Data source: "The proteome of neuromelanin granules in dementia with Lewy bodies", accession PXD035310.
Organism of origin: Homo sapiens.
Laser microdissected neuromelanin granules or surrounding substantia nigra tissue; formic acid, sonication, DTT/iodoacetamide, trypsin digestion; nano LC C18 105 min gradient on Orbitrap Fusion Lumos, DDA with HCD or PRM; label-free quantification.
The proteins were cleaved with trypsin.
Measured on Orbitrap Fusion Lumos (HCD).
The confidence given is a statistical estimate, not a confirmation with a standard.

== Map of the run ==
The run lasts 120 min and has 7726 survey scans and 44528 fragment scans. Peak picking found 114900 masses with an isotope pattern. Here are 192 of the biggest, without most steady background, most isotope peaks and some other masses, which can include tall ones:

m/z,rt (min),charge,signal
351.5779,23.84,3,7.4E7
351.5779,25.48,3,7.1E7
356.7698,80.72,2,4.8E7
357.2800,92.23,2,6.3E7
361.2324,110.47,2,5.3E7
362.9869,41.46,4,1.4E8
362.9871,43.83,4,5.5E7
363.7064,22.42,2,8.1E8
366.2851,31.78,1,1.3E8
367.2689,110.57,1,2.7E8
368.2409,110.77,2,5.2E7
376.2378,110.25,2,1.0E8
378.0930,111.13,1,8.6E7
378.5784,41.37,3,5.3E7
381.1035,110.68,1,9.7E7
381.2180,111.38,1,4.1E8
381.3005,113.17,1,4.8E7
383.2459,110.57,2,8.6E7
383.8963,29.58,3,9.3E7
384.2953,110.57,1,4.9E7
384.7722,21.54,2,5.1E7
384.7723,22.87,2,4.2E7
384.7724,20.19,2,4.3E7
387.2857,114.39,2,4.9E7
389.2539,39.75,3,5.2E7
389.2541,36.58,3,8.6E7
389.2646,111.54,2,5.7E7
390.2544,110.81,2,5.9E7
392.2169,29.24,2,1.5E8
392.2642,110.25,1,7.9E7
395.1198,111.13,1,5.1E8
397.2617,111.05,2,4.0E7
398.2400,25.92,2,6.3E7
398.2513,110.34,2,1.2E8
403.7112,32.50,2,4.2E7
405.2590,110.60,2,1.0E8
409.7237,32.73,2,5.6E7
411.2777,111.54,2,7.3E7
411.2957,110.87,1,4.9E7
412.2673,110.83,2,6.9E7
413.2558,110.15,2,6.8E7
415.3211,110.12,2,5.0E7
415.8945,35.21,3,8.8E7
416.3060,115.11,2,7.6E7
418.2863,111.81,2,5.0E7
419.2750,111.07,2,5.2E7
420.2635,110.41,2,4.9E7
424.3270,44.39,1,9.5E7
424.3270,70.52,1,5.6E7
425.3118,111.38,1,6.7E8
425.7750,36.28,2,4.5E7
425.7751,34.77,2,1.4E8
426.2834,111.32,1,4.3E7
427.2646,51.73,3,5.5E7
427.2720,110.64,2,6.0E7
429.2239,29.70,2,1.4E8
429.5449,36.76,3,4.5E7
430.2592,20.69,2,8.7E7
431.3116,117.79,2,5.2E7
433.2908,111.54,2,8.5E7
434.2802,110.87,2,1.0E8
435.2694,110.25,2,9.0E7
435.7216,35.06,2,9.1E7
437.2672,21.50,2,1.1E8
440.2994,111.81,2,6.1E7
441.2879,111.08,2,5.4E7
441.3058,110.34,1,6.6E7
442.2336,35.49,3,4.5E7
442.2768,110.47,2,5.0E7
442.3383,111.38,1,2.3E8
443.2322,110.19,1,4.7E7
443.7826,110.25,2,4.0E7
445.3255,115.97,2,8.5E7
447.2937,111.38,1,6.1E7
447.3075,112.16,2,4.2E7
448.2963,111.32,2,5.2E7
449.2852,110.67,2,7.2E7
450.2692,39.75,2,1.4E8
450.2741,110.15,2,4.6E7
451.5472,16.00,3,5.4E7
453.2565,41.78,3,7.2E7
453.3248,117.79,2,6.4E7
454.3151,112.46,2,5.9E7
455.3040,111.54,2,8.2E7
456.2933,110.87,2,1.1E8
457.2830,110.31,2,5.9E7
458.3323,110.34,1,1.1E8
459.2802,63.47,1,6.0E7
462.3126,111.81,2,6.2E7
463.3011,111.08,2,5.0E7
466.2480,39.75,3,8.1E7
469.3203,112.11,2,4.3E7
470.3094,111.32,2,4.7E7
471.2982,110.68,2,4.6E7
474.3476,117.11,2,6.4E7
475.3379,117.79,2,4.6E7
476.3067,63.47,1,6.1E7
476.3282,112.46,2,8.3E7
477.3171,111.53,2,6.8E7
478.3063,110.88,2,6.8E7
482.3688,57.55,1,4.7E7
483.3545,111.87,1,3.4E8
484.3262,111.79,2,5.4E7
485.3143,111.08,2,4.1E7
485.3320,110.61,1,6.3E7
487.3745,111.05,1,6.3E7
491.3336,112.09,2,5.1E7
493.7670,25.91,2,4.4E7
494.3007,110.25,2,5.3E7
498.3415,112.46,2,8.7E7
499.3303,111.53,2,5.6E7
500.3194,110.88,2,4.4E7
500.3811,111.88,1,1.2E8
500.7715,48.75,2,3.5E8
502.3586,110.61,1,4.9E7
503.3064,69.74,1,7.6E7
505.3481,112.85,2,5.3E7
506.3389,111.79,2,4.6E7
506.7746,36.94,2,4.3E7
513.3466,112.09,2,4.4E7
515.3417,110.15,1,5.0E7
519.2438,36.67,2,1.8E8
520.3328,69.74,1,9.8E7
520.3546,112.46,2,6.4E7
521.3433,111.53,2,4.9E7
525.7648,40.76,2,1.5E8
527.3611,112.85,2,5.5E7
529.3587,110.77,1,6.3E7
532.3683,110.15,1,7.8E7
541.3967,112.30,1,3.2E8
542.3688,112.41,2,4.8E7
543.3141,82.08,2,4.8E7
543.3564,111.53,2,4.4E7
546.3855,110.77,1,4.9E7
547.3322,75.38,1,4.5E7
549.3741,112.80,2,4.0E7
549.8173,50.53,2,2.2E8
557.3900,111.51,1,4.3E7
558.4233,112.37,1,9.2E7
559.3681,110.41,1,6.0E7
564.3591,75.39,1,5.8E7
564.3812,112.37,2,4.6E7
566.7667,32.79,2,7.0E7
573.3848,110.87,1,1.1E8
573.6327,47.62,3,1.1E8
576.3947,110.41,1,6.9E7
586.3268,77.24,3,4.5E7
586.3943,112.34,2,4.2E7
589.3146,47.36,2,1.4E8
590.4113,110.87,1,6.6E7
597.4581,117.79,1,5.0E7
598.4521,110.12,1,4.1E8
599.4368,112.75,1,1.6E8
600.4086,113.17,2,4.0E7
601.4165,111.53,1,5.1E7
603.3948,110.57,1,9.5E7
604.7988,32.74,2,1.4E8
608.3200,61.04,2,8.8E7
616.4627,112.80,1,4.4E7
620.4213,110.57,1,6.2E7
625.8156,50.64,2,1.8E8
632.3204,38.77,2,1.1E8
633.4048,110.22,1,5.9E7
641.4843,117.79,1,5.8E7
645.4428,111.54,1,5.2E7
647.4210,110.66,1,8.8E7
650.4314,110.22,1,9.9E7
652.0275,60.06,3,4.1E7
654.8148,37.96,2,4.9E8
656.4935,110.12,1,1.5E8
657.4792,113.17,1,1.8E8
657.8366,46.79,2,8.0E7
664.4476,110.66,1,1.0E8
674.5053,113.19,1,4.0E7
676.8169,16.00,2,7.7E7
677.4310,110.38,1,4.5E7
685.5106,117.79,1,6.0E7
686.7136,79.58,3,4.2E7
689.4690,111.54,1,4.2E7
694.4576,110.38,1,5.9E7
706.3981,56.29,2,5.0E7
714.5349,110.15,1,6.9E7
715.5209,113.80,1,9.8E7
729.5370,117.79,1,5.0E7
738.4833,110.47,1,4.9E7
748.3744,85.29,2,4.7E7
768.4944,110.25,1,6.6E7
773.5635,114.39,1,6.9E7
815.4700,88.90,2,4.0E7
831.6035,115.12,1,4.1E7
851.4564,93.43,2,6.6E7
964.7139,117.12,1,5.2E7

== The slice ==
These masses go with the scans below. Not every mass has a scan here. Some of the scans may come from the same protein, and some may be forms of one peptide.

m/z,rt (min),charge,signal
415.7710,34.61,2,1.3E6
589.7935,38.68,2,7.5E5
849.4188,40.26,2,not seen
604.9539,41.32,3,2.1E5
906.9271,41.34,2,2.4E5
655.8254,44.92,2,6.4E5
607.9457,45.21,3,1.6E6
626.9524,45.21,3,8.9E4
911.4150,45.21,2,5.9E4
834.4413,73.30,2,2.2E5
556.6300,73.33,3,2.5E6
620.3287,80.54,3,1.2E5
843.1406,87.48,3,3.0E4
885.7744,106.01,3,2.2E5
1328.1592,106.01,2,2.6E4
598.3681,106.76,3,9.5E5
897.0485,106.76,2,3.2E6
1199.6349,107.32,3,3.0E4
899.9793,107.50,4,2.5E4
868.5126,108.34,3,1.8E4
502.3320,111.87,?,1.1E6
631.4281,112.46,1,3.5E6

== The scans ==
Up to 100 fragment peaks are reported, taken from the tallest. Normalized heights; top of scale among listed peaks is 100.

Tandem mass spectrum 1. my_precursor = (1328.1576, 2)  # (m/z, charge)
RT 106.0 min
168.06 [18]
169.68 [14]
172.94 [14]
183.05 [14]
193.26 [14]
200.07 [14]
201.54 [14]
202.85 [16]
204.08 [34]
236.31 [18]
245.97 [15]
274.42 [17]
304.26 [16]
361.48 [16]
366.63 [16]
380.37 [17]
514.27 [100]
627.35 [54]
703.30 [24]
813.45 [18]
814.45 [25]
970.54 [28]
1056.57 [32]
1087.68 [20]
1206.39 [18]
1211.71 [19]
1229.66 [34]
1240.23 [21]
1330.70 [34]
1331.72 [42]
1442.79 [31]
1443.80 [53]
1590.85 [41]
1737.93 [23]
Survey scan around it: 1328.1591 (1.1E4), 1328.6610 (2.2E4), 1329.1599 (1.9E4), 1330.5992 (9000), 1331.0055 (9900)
Sequence: ASGVC(cam)IDSEFFLTTASGVSVLPQNR
ID confidence: fairly confident
From: Secernin-1 (SCRN1, Q12765)
Fragment ions: 514.27 [y4], 627.35 [y5], 1443.80 [y14 isotope], 1056.57 [y10], 1442.79 [y14], 703.30 [b7], 813.45 [y7]

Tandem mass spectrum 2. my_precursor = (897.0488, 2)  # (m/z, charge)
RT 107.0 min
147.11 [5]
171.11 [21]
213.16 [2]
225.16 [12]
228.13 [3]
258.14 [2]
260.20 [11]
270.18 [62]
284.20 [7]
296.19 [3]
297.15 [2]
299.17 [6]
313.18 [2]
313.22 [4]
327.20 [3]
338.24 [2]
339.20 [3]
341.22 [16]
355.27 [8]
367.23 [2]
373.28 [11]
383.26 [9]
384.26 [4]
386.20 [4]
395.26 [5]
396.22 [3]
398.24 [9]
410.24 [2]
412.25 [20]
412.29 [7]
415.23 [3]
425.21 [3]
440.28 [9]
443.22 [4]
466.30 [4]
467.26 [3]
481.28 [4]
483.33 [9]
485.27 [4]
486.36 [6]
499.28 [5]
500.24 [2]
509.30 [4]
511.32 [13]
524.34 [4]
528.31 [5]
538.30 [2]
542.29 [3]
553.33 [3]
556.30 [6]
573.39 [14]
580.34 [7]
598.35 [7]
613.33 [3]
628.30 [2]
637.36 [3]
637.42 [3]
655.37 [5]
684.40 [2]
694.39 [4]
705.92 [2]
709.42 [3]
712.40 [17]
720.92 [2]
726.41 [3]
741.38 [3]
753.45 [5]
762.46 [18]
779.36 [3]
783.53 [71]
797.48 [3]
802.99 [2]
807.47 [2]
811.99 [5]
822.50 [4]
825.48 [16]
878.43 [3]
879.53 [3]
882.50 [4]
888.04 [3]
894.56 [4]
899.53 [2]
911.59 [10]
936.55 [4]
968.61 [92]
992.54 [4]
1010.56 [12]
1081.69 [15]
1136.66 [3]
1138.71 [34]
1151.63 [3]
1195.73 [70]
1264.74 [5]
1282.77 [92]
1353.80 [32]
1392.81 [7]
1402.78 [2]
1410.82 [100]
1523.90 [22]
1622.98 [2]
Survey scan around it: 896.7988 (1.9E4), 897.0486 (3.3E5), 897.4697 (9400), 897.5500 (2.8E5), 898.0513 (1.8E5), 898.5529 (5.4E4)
Sequence: VAVLGASGGIGQPLSLLLK
ID confidence: confident
From: Malate dehydrogenase, mitochondrial (MDH2, P40926)
Fragment ions: 1410.82 [y15], 1282.77 [y13], 968.61 [y9], 783.53 [y7], 1195.73 [y12], 270.18 [b3], 1138.71 [y11], 1353.80 [y14], 1523.90 [y16], 171.11 [b2], 762.46 [y16(2+)], 712.40 [b9], 825.48 [b10], 341.22 [internal-AVLG], 1081.69 [y10], 573.39 [y5], 511.32 [b6], 1010.56 [b12], 373.28 [y3], 260.20 [y2], 911.59 [y8], 383.26 [b4], 483.33 [a6], 440.28 [b5], 355.27 [y3-H2O], 412.29 [a5], 598.35 [b7], 580.34 [b7-H2O], 284.20 [internal-AVL], 1392.81 [y15-H2O], 299.17 [internal-IGQ], 486.36 [y4], 655.37 [b8], 753.45 [y16-H2O(2+)], 811.99 [y17(2+)], 147.11 [y1], 894.56 [y8-NH3], 882.50 [b11], 694.39 [b9-H2O], 524.34 [internal-PLSLL], 888.04 [precursor-H2O(2+)], 797.48 [a10], 396.22 [internal-IGQP], 637.36 [b8-H2O], 637.42 [internal-PLSLLL], 339.20 [internal-QPL], 228.13 [internal-GGI], 705.92 [y15(2+)], 684.40 [a9], 807.47 [b10-H2O], 213.16 [internal-VL], 802.99 [y17-H2O(2+)], 1622.98 [y17]

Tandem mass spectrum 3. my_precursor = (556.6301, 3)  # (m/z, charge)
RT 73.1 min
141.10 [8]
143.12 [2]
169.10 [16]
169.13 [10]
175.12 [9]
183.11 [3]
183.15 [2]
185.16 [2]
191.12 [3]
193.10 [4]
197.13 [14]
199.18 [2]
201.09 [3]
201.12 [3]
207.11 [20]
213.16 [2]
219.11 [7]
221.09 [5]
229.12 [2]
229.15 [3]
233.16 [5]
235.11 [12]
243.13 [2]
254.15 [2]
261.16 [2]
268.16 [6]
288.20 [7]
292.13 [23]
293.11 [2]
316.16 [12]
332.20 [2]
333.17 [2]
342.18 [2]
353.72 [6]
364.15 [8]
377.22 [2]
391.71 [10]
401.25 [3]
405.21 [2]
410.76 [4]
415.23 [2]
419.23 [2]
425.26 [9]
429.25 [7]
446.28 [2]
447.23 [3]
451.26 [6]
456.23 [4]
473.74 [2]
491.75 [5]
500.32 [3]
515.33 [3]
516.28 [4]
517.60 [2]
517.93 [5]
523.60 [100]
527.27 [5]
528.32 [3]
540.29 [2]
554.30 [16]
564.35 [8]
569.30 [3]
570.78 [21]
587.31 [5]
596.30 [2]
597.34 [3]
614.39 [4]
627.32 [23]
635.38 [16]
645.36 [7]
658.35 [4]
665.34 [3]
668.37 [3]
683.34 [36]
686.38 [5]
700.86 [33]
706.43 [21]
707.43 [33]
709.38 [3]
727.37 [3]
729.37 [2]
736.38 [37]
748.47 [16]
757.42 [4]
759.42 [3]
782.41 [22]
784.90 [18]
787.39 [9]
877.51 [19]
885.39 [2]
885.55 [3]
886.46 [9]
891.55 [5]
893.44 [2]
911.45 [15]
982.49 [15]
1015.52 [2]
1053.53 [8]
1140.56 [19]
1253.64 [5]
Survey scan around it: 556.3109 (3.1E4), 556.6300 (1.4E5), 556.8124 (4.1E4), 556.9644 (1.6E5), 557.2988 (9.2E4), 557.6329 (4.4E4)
Sequence: VPAFLSAAEVEEHLR
ID confidence: confident
From: Ketimine reductase mu-crystallin (CRYM, Q14894)
Fragment ions: 523.60 [y14(3+)], 736.38 [y13(2+)], 683.34 [y5], 700.86 [y12(2+)], 627.32 [y11(2+)], 782.41 [y6], 570.78 [y10(2+)], 1140.56 [y10], 784.90 [y14(2+)], 554.30 [y4], 169.10 [internal-PA], 982.49 [y8], 911.45 [y7], 197.13 [b2], 316.16 [internal-PAF], 169.13 [a2], 391.71 [y6(2+)], 886.46 [b9], 175.12 [y1], 425.26 [y3], 141.10 [internal-PA-CO], 1053.53 [y9], 429.25 [internal-PAFL], 219.11 [internal-AF], 288.20 [y2], 268.16 [b3], 686.38 [b7], 233.16 [internal-FL-CO], 1253.64 [y11], 527.27 [y9(2+)], 587.31 [internal-PAFLSA], 491.75 [y8(2+)], 456.23 [y7(2+)], 757.42 [b8], 516.28 [internal-PAFLS], 201.09 [internal-AE], 665.34 [y5-H2O], 727.37 [y13-H2O(2+)], 191.12 [internal-AF-CO], 668.37 [b7-H2O], 500.32 [a5], 528.32 [b5], 597.34 [b6-H2O], 447.23 [y7-H2O(2+)], 183.11 [internal-LS-H2O], 201.12 [internal-LS], 261.16 [internal-FL], 893.44 [y7-H2O], 229.12 [internal-EV], 415.23 [b4], 342.18 [y5(2+)], 333.17 [y5-H2O(2+)], 332.20 [internal-AFL], 419.23 [internal-AFLS]

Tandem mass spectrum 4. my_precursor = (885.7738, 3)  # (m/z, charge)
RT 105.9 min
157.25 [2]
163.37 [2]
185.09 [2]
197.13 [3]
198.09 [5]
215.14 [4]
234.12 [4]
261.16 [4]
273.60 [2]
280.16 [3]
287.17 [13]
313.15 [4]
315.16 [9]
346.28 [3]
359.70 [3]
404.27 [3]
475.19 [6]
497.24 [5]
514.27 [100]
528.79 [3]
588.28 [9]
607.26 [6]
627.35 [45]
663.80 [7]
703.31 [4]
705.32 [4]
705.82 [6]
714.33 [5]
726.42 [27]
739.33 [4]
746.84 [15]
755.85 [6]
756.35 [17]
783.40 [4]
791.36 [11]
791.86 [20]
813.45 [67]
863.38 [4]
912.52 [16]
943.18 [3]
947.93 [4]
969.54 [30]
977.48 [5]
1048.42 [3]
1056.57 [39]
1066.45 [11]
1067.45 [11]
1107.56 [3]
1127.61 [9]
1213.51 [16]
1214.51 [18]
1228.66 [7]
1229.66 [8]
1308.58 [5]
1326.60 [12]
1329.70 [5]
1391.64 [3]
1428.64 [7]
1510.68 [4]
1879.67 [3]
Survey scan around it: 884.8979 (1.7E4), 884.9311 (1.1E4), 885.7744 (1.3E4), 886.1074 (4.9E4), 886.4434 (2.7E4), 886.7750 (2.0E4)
Same neutral mass as scan 1, at another charge and at about the same time. The peaks in common include scan 1's b7, y4, y5, y7 and y10.
Sequence: ASGVC(cam)IDSEFFLTTASGVSVLPQNR
ID confidence: confident
From: Secernin-1 (SCRN1, Q12765)
Fragment ions: 514.27 [y4], 813.45 [y7], 627.35 [y5], 1056.57 [y10], 969.54 [y9], 726.42 [y6], 1214.51 [b11 isotope], 912.52 [y8], 1213.51 [b11], 287.17 [a4], 1326.60 [b12], 1067.45 [b10 isotope], 1066.45 [b10], 315.16 [b4], 1127.61 [y11], 588.28 [b6], 1229.66 [y12 isotope], 1228.66 [y12], 475.19 [b5], 198.09 [b3-H2O], 1329.70 [y13], 497.24 [y4-NH3], 1308.58 [b12-H2O], 215.14 [internal-LT], 703.31 [b7], 1510.68 [b14-H2O], 261.16 [internal-FL], 528.79 [y10(2+)], 197.13 [internal-LT-H2O]

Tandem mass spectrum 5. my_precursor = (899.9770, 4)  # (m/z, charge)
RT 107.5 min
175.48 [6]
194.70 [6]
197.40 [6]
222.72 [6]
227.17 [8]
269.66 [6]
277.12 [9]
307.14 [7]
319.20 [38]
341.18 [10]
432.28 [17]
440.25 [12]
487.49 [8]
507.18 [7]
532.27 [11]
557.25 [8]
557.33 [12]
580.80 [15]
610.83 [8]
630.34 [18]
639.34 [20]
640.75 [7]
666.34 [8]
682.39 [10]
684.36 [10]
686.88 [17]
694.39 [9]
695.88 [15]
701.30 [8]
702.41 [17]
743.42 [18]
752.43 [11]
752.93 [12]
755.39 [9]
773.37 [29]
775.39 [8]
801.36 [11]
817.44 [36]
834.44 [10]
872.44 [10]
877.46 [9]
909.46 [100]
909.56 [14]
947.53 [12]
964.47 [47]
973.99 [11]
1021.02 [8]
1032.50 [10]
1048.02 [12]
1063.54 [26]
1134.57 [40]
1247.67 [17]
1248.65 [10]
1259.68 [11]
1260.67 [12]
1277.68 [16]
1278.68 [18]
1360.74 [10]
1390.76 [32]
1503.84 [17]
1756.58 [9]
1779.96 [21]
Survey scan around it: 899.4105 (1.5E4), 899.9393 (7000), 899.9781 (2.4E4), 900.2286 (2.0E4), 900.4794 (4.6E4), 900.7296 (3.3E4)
Sequence: GITSVVPSHQATVLLFEPSN(deam)GTLLAVM(ox)DGNVITAK
ID confidence: leaning
From: Ketimine reductase mu-crystallin (CRYM, Q14894), if the peptide is right
Fragment ions: 909.46 [y18(2+)], 964.47 [y9], 1134.57 [y11], 319.20 [y3], 817.44 [y8], 1390.76 [b14], 1063.54 [y10], 1779.96 [b17], 639.34 [b13(2+)], 743.42 [b15-H2O(2+)], 630.34 [b13-H2O(2+)], 1278.68 [b13 isotope], 686.88 [b14-H2O(2+)], 702.41 [y7], 1247.67 [y12], 1503.84 [b15], 432.28 [y4], 1277.68 [b13], 580.80 [b12-H2O(2+)], 695.88 [b14(2+)], 1260.67 [y24(2+)], 440.25 [b5-H2O], 752.93 [b15(2+) isotope], 557.33 [b6], 752.43 [b15(2+)], 532.27 [y10(2+)], 973.99 [y19(2+)], 1259.68 [b13-H2O], 1360.74 [y13], 341.18 [b4-H2O], 877.46 [y18-CH4SO(2+)], 277.12 [internal-FE], 227.17 [internal-LL]

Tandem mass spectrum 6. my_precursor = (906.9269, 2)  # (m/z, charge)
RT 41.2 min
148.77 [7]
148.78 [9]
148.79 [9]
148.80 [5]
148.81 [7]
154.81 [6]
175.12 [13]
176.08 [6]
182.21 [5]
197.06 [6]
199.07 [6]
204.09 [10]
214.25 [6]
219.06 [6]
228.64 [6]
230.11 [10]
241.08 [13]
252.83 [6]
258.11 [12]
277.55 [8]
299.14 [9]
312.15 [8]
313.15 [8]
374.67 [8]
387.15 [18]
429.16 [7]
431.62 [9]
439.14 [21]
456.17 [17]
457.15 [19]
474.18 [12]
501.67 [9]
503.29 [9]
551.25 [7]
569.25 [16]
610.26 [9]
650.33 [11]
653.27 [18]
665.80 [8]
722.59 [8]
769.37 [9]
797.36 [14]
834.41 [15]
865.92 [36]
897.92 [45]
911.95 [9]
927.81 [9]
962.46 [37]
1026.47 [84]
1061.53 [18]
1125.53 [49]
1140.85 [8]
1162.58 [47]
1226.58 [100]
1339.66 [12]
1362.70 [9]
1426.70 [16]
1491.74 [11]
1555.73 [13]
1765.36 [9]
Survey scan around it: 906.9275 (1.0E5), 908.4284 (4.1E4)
Sequence: QEESITVQTM(ox)M(ox)NTLR
ID confidence: confident
From: Secernin-1 (SCRN1, Q12765)
Fragment ions: 1226.58 [y10], 1026.47 [y8], 1125.53 [y9], 1162.58 [y10-CH4SO], 897.92 [precursor-H2O(2+)], 962.46 [y8-CH4SO], 457.15 [b4-NH3], 387.15 [b3], 1061.53 [y9-CH4SO], 456.17 [b4-H2O], 569.25 [b5-H2O], 1426.70 [y12], 834.41 [y7-CH4SO], 797.36 [y6], 1555.73 [y13], 175.12 [y1], 241.08 [b2-NH3], 258.11 [b2], 474.18 [b4], 1339.66 [y11], 1491.74 [y13-CH4SO], 650.33 [y5], 230.11 [a2], 1362.70 [y12-CH4SO], 503.29 [y4], 769.37 [b7-H2O]

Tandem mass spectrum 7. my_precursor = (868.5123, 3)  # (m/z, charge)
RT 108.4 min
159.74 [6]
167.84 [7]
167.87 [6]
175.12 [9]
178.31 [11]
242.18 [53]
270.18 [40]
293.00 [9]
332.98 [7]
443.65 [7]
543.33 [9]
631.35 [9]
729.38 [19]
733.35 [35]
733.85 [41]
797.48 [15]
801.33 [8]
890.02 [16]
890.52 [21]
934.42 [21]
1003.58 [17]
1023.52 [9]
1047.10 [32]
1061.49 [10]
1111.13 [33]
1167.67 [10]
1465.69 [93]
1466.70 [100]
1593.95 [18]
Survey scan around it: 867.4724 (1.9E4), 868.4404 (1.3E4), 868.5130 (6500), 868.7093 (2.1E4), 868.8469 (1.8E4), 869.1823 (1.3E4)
Sequence: VAVLGASGGIGQPLSLLLK(cam)NSPLVSR
ID confidence: doubtful
From: Malate dehydrogenase, mitochondrial (MDH2, P40926), if the peptide is right
Fragment ions: 242.18 [a3], 270.18 [b3], 1111.13 [y22(2+)], 1047.10 [y20(2+)], 890.52 [y16(2+) isotope], 1593.95 [y14], 1003.58 [y19(2+)], 890.02 [y16(2+)], 797.48 [y14(2+)], 1167.67 [y23(2+)], 175.12 [y1]

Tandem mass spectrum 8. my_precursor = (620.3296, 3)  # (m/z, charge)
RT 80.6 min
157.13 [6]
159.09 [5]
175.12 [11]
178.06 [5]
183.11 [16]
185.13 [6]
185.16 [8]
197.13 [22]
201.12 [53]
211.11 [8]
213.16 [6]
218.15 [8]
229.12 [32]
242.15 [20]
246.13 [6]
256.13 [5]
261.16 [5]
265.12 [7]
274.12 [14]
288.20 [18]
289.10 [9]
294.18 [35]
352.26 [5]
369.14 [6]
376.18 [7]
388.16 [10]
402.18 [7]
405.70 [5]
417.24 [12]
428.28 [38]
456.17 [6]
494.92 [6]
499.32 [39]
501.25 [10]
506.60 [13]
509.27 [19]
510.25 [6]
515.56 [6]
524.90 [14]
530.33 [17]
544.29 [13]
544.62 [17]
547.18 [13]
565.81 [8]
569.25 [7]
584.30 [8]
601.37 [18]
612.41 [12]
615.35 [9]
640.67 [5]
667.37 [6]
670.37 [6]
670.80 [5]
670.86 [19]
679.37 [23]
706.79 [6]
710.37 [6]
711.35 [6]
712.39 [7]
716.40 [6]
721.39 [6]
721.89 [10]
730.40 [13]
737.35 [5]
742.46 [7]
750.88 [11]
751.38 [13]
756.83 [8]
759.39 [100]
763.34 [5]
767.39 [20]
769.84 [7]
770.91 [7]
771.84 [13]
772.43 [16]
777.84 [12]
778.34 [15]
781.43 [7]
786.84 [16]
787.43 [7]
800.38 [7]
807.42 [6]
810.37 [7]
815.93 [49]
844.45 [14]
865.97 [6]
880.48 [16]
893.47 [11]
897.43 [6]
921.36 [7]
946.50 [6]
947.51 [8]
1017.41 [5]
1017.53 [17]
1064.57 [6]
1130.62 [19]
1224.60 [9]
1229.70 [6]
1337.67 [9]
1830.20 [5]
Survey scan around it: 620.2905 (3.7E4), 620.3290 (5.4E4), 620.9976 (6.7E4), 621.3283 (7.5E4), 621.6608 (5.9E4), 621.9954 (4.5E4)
Sequence: EVIC(cam)QVLHLGTVTDFK
ID confidence: confident
From: OX-2 membrane glycoprotein (CD200, P41217)
Fragment ions: 759.39 [y13(2+)], 201.12 [a2], 815.93 [y14(2+)], 294.18 [y2], 229.12 [b2], 679.37 [y12(2+)], 767.39 [y7], 509.27 [y9(2+)], 1130.62 [y10], 670.86 [y12-NH3(2+)], 544.62 [y14(3+) isotope], 1017.53 [y9], 880.48 [y8], 544.29 [y14(3+)], 506.60 [y13(3+)], 751.38 [y13-NH3(2+) isotope], 750.88 [y13-NH3(2+)], 501.25 [internal-VIC(cam)Q], 388.16 [internal-C(cam)QV], 615.35 [y11(2+)], 211.11 [b2-H2O], 565.81 [y10(2+)], 402.18 [internal-IC(cam)Q], 807.42 [y14-NH3(2+)], 510.25 [y4], 670.37 [y12-H2O(2+)], 711.35 [b6-H2O], 710.37 [y6], 1229.70 [y11]

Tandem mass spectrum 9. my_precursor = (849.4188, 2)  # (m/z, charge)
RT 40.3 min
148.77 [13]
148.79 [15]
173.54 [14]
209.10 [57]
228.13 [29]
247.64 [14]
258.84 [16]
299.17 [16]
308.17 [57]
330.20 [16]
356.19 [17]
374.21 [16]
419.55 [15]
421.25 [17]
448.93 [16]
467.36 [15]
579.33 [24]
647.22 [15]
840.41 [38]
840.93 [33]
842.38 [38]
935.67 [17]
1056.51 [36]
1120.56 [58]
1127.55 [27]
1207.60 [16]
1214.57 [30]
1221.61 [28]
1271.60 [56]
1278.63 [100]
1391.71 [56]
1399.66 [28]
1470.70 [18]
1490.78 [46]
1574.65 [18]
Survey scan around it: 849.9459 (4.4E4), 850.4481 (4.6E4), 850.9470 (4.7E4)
Sequence: AK(fo)AGAGSATLSM(ox)AYAGAR
ID confidence: leaning
Other possibilities: (fo)-AKAGAGSATLSM(ox)AYAGAR (doubtful)
These differ only in where the modification sits.
From: Malate dehydrogenase, mitochondrial (MDH2, P40926)
Fragment ions, assuming the first: 1271.60 [y13], 840.41 [precursor-H2O(2+)], 842.38 [y8], 1056.51 [y10], 1214.57 [y12], 228.13 [b2], 1399.66 [y15], 1127.55 [y11], 1470.70 [y16], 356.19 [b4], 1207.60 [y13-CH4SO], 374.21 [y4], 299.17 [b3]

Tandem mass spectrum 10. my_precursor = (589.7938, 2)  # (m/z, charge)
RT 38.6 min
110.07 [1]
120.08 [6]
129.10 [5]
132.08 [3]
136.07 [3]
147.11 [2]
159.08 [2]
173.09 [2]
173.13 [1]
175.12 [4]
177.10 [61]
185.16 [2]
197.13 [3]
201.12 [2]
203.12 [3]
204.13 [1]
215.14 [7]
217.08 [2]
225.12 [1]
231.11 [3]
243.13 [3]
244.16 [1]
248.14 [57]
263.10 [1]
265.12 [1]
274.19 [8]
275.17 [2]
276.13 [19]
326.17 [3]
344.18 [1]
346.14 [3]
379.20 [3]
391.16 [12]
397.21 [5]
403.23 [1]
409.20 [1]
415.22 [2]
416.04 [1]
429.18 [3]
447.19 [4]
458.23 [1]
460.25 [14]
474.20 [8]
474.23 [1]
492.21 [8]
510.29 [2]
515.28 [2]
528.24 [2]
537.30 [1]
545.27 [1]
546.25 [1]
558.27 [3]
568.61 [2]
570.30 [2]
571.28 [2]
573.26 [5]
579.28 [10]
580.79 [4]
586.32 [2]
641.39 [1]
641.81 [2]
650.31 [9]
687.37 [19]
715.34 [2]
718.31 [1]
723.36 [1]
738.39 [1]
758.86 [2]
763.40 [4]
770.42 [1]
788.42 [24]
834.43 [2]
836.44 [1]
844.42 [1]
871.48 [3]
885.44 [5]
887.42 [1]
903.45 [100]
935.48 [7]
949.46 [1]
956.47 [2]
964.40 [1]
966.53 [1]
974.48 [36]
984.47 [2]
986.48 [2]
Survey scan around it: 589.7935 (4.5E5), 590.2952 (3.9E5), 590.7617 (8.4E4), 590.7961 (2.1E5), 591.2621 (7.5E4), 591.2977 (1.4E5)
Sequence: (cam)-FADTVQGEVR
ID confidence: fairly confident
From: Ketimine reductase mu-crystallin (CRYM, Q14894)
Fragment ions: 903.45 [y8], 177.10 [a1], 248.14 [a2], 974.48 [y9], 788.42 [y7], 276.13 [b2], 687.37 [y6], 460.25 [y4], 391.16 [b3], 474.20 [b4-H2O], 492.21 [b4], 274.19 [y2], 120.08 [Imm-F], 573.26 [b5-H2O], 885.44 [y8-H2O], 175.12 [y1], 201.12 [internal-TV], 571.28 [y5-NH3], 956.47 [y9-H2O], 570.30 [y5-H2O], 217.08 [internal-DT], 403.23 [y3], 173.13 [internal-TV-CO]

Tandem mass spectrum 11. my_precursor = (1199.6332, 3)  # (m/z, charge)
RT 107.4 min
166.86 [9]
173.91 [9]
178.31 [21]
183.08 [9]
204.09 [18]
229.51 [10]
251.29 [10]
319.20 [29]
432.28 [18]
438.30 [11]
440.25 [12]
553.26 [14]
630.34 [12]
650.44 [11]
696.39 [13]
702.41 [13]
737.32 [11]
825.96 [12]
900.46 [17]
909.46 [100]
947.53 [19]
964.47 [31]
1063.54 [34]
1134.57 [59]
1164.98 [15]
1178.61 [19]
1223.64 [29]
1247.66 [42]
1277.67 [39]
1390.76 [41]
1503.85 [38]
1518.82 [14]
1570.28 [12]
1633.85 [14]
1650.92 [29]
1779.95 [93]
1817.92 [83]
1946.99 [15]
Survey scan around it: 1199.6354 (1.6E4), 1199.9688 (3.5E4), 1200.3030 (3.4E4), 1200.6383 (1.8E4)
Sequence: GITSVVPSHQATVLLFEPSN(deam)GTLLAVM(ox)DGNVITAK
ID confidence: fairly confident
From: Ketimine reductase mu-crystallin (CRYM, Q14894)
Fragment ions: 909.46 [y18(2+)], 1779.95 [b17], 1817.92 [y18], 1134.57 [y11], 1247.66 [y12], 1390.76 [b14], 1277.67 [b13], 1503.85 [b15], 1063.54 [y10], 964.47 [y9], 319.20 [y3], 1650.92 [b16], 1223.64 [b24-NH3(2+)], 1178.61 [b12], 432.28 [y4], 900.46 [y18-H2O(2+)], 1946.99 [y19], 1518.82 [y15], 1633.85 [y16], 702.41 [y7], 630.34 [b13-H2O(2+)], 440.25 [b5-H2O], 825.96 [b16(2+)]

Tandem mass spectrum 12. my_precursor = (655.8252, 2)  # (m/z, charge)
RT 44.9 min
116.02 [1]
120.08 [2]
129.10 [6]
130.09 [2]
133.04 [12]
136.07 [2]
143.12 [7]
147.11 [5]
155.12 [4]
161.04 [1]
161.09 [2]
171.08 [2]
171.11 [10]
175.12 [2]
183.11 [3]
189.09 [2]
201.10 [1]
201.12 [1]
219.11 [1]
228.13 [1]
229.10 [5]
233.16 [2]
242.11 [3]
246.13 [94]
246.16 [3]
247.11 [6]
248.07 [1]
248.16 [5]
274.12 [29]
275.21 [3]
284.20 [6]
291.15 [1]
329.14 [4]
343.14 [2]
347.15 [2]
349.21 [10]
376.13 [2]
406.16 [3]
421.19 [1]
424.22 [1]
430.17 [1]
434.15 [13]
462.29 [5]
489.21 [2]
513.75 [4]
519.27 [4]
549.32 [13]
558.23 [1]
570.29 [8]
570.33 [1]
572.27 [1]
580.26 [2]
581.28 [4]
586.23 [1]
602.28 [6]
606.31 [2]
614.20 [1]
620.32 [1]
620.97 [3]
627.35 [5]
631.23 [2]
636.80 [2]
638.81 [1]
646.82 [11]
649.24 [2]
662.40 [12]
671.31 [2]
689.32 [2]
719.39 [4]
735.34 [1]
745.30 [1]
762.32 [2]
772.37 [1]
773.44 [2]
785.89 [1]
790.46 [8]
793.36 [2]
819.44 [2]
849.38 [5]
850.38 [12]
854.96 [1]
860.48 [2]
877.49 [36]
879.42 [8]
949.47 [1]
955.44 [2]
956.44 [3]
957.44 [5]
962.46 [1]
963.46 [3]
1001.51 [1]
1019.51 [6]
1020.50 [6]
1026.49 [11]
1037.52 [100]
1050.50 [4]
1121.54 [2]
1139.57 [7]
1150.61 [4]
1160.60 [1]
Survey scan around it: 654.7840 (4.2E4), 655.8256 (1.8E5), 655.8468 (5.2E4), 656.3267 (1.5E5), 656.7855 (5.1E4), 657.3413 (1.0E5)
Sequence: C(cam)IC(cam)SQLSLTTK
ID confidence: confident
From: Secernin-1 (SCRN1, Q12765)
Fragment ions: 1037.52 [y9], 246.13 [a2], 877.49 [y8], 274.12 [b2], 549.32 [y5], 434.15 [b3], 662.40 [y6], 133.04 [a1], 646.82 [precursor-H2O(2+)], 349.21 [y3], 790.46 [y7], 1019.51 [y9-H2O], 129.10 [y1-H2O], 1020.50 [y9-NH3], 462.29 [y4], 248.16 [y2], 147.11 [y1], 519.27 [y9(2+)], 1150.61 [y10], 183.11 [internal-LS-H2O], 406.16 [a3], 376.13 [internal-C(cam)SQ], 489.21 [internal-IC(cam)SQ], 649.24 [b5], 773.44 [y7-NH3], 130.09 [y1-NH3], 762.32 [b6], 631.23 [b5-H2O], 745.30 [b6-NH3], 201.12 [internal-LS], 248.07 [internal-C(cam)S]
Likely interfering peptide: AVLFC(cam)LSEDKK (2+, m/z 655.34): 171.11 [b2], 275.21 [y2], 284.20 [b3], 606.31 [y5], 719.39 [y6], 879.42 [y7], 1026.49 [y8], 1139.57 [y9]

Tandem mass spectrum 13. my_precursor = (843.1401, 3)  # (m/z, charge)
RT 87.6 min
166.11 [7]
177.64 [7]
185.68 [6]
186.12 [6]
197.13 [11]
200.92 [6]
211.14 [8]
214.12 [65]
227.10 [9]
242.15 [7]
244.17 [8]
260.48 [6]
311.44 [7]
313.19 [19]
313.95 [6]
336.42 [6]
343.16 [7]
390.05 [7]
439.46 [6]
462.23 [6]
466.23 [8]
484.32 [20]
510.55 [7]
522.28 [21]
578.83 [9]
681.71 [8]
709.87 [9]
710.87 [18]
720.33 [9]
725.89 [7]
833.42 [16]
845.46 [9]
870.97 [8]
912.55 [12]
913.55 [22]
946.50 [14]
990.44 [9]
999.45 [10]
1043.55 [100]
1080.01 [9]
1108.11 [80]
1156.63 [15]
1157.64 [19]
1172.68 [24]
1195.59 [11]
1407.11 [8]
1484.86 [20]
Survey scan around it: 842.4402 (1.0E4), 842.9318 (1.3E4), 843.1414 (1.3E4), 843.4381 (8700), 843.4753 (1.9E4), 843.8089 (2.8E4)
Sequence: VNVPVIGGHAGK(fo)TIIPLISQC(cam)TPK
ID confidence: doubtful
From: Malate dehydrogenase, mitochondrial (MDH2, P40926), if the peptide is right
Fragment ions: 1043.55 [y9], 1108.11 [y21(2+)], 214.12 [b2], 522.28 [y9(2+)], 1484.86 [b15], 313.19 [b3], 1157.64 [b12], 833.42 [y7], 1156.63 [y10], 946.50 [y8], 197.13 [internal-VP], 578.83 [y10(2+)], 720.33 [y6], 244.17 [y2], 211.14 [internal-IP], 186.12 [a2]

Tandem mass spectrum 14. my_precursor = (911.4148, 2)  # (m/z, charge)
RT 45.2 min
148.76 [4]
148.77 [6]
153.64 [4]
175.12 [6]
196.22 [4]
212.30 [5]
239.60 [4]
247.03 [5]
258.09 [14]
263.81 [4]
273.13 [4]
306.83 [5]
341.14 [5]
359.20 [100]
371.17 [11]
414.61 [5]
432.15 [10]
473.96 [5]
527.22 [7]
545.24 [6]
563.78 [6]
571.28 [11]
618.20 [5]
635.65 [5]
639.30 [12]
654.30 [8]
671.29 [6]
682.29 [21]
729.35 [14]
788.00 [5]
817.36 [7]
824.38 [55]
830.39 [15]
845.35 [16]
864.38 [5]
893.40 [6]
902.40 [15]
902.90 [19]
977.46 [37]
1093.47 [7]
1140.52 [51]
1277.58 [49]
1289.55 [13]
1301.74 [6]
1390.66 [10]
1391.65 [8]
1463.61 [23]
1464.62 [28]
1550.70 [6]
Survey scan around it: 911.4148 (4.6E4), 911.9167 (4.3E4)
Sequence: SSPC(cam)IHYFTGTPDPSR
ID confidence: confident
From: Secernin-1 (SCRN1, Q12765)
Fragment ions: 359.20 [y3], 824.38 [y14(2+)], 1140.52 [y10], 1277.58 [y11], 977.46 [y9], 1464.62 [b13 isotope], 1463.61 [b13], 682.29 [b6], 902.90 [precursor-NH3(2+)], 845.35 [b7], 830.39 [y8], 902.40 [precursor-H2O(2+)], 258.09 [internal-PC(cam)], 729.35 [y7], 639.30 [y11(2+)], 571.28 [y5], 371.17 [internal-PC(cam)I], 432.15 [b4], 1390.66 [y12], 654.30 [a6], 1093.47 [b9], 817.36 [a7], 527.22 [b5-H2O], 671.29 [internal-PC(cam)IHY], 175.12 [y1], 545.24 [b5], 1550.70 [y13]

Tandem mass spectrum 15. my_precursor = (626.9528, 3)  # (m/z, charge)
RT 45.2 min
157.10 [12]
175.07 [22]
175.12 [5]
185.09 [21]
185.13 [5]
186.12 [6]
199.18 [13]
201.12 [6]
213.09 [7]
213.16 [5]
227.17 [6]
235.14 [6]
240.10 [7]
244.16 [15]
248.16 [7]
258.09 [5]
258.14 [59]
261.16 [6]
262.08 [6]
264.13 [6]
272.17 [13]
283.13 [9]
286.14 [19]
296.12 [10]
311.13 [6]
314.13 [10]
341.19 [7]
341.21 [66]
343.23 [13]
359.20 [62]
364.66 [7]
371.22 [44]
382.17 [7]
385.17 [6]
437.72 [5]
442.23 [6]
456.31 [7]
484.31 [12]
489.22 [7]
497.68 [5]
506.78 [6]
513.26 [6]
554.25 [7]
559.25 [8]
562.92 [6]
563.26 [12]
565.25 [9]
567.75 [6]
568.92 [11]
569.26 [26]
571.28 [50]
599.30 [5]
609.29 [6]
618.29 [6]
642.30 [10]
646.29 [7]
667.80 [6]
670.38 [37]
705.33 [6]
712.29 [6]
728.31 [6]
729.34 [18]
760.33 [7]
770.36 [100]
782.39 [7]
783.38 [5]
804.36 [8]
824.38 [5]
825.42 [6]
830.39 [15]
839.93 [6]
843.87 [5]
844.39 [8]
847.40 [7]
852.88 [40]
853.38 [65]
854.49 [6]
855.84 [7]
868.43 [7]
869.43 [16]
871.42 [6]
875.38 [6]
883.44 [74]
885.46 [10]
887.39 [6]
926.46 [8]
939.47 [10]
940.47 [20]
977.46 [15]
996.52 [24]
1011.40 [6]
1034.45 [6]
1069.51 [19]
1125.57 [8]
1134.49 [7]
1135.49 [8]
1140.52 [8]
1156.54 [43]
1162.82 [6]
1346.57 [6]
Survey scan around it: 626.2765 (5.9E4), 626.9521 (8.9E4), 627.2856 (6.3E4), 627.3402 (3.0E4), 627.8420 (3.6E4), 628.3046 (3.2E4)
Relative to scan 14, this peptide measures about 57.02 Da heavier. The peaks in common include scan 14's y1, y3, y5, y7, y8, y9 and y10. Moved by the same mass, divided by the ion's charge: scan 14's y11(2+) to 667.80, y14(2+) to 852.88.
Sequence: SSPC(cam)IH(cam)YFTGTPDPSR
ID confidence: fairly confident
From: Secernin-1 (SCRN1, Q12765)
Fragment ions: 853.38 [y14(2+) isotope], 359.20 [y3], 571.28 [y5], 852.88 [y14(2+)], 175.07 [b2], 286.14 [y5(2+)], 729.34 [y7], 977.46 [y9], 830.39 [y8], 568.92 [y14(3+)], 296.12 [internal-TPD-H2O], 314.13 [internal-TPD], 565.25 [internal-PC(cam)IH(cam)], 1140.52 [y10], 804.36 [y13(2+)], 554.25 [y5-NH3], 341.19 [y3-H2O], 875.38 [internal-PC(cam)IH(cam)YF], 667.80 [y11(2+)], 618.29 [internal-IH(cam)YF], 728.31 [internal-PC(cam)IH(cam)Y], 887.39 [y15-H2O(2+)], 843.87 [y14-H2O(2+)], 175.12 [y1]

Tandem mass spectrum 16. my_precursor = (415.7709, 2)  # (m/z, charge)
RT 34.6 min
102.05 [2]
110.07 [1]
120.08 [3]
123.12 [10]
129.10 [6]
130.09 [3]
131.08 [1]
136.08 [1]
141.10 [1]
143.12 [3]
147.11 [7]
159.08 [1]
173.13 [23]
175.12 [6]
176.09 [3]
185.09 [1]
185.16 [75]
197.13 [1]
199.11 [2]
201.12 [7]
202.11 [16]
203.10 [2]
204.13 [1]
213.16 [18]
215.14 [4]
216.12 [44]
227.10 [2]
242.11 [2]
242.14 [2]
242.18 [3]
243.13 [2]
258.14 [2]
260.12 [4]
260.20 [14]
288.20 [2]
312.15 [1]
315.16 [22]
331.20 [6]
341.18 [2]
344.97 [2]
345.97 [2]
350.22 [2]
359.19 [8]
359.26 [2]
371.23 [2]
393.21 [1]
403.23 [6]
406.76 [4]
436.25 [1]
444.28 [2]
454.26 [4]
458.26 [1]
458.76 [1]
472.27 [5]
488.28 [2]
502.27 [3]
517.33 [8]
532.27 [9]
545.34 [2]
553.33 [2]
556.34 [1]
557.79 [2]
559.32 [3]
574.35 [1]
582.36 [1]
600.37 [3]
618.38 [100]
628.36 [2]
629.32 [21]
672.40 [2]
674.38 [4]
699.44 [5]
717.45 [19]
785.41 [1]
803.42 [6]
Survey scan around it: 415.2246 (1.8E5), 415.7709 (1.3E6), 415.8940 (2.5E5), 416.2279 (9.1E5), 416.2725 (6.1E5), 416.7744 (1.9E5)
Sequence: no peptide assigned

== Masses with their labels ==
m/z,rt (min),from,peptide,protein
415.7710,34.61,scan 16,unlabelled,-
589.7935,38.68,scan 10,(cam)-FADTVQGEVR,CRYM
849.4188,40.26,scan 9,AK(fo)AGAGSATLSM(ox)AYAGAR (site uncertain),MDH2
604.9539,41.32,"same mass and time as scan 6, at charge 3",QEESITVQTM(ox)M(ox)NTLR,SCRN1
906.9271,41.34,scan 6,QEESITVQTM(ox)M(ox)NTLR,SCRN1
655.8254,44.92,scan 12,C(cam)IC(cam)SQLSLTTK,SCRN1
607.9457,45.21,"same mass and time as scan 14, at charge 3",SSPC(cam)IHYFTGTPDPSR,SCRN1
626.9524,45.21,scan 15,SSPC(cam)IH(cam)YFTGTPDPSR,SCRN1
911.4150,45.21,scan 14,SSPC(cam)IHYFTGTPDPSR,SCRN1
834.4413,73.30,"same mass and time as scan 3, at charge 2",VPAFLSAAEVEEHLR,CRYM
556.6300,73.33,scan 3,VPAFLSAAEVEEHLR,CRYM
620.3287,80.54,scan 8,EVIC(cam)QVLHLGTVTDFK,CD200
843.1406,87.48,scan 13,VNVPVIGGHAGK(fo)TIIPLISQC(cam)TPK (only a guess),"MDH2, if the peptide is right"
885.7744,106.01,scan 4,ASGVC(cam)IDSEFFLTTASGVSVLPQNR,SCRN1
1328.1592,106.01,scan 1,ASGVC(cam)IDSEFFLTTASGVSVLPQNR,SCRN1
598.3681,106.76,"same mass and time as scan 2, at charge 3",VAVLGASGGIGQPLSLLLK,MDH2
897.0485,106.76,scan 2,VAVLGASGGIGQPLSLLLK,MDH2
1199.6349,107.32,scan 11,GITSVVPSHQATVLLFEPSN(deam)GTLLAVM(ox)DGNVITAK,CRYM
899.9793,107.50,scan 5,GITSVVPSHQATVLLFEPSN(deam)GTLLAVM(ox)DGNVITAK (uncertain),"CRYM, if the peptide is right"
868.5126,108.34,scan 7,VAVLGASGGIGQPLSLLLK(cam)NSPLVSR (only a guess),"MDH2, if the peptide is right"
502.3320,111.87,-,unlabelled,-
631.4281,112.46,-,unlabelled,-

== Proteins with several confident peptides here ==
- Scans 1, 4, 6, 12, 14 and 15: 4 peptides of Secernin-1 (SCRN1, Q12765). These scans cover residues 186-196, 245-259 and 262-302 of its 414 residues.
- Scans 2 and 9: 2 peptides of Malate dehydrogenase, mitochondrial (MDH2, P40926). These scans cover residues 27-45 and 240-257 of its 338 residues. Scans 7 and 13 may belong here too.
- Scans 3, 10 and 11: 3 peptides of Ketimine reductase mu-crystallin (CRYM, Q14894). These scans cover residues 4-18, 84-118 and 177-186 of its 314 residues. Scan 5 may belong here too.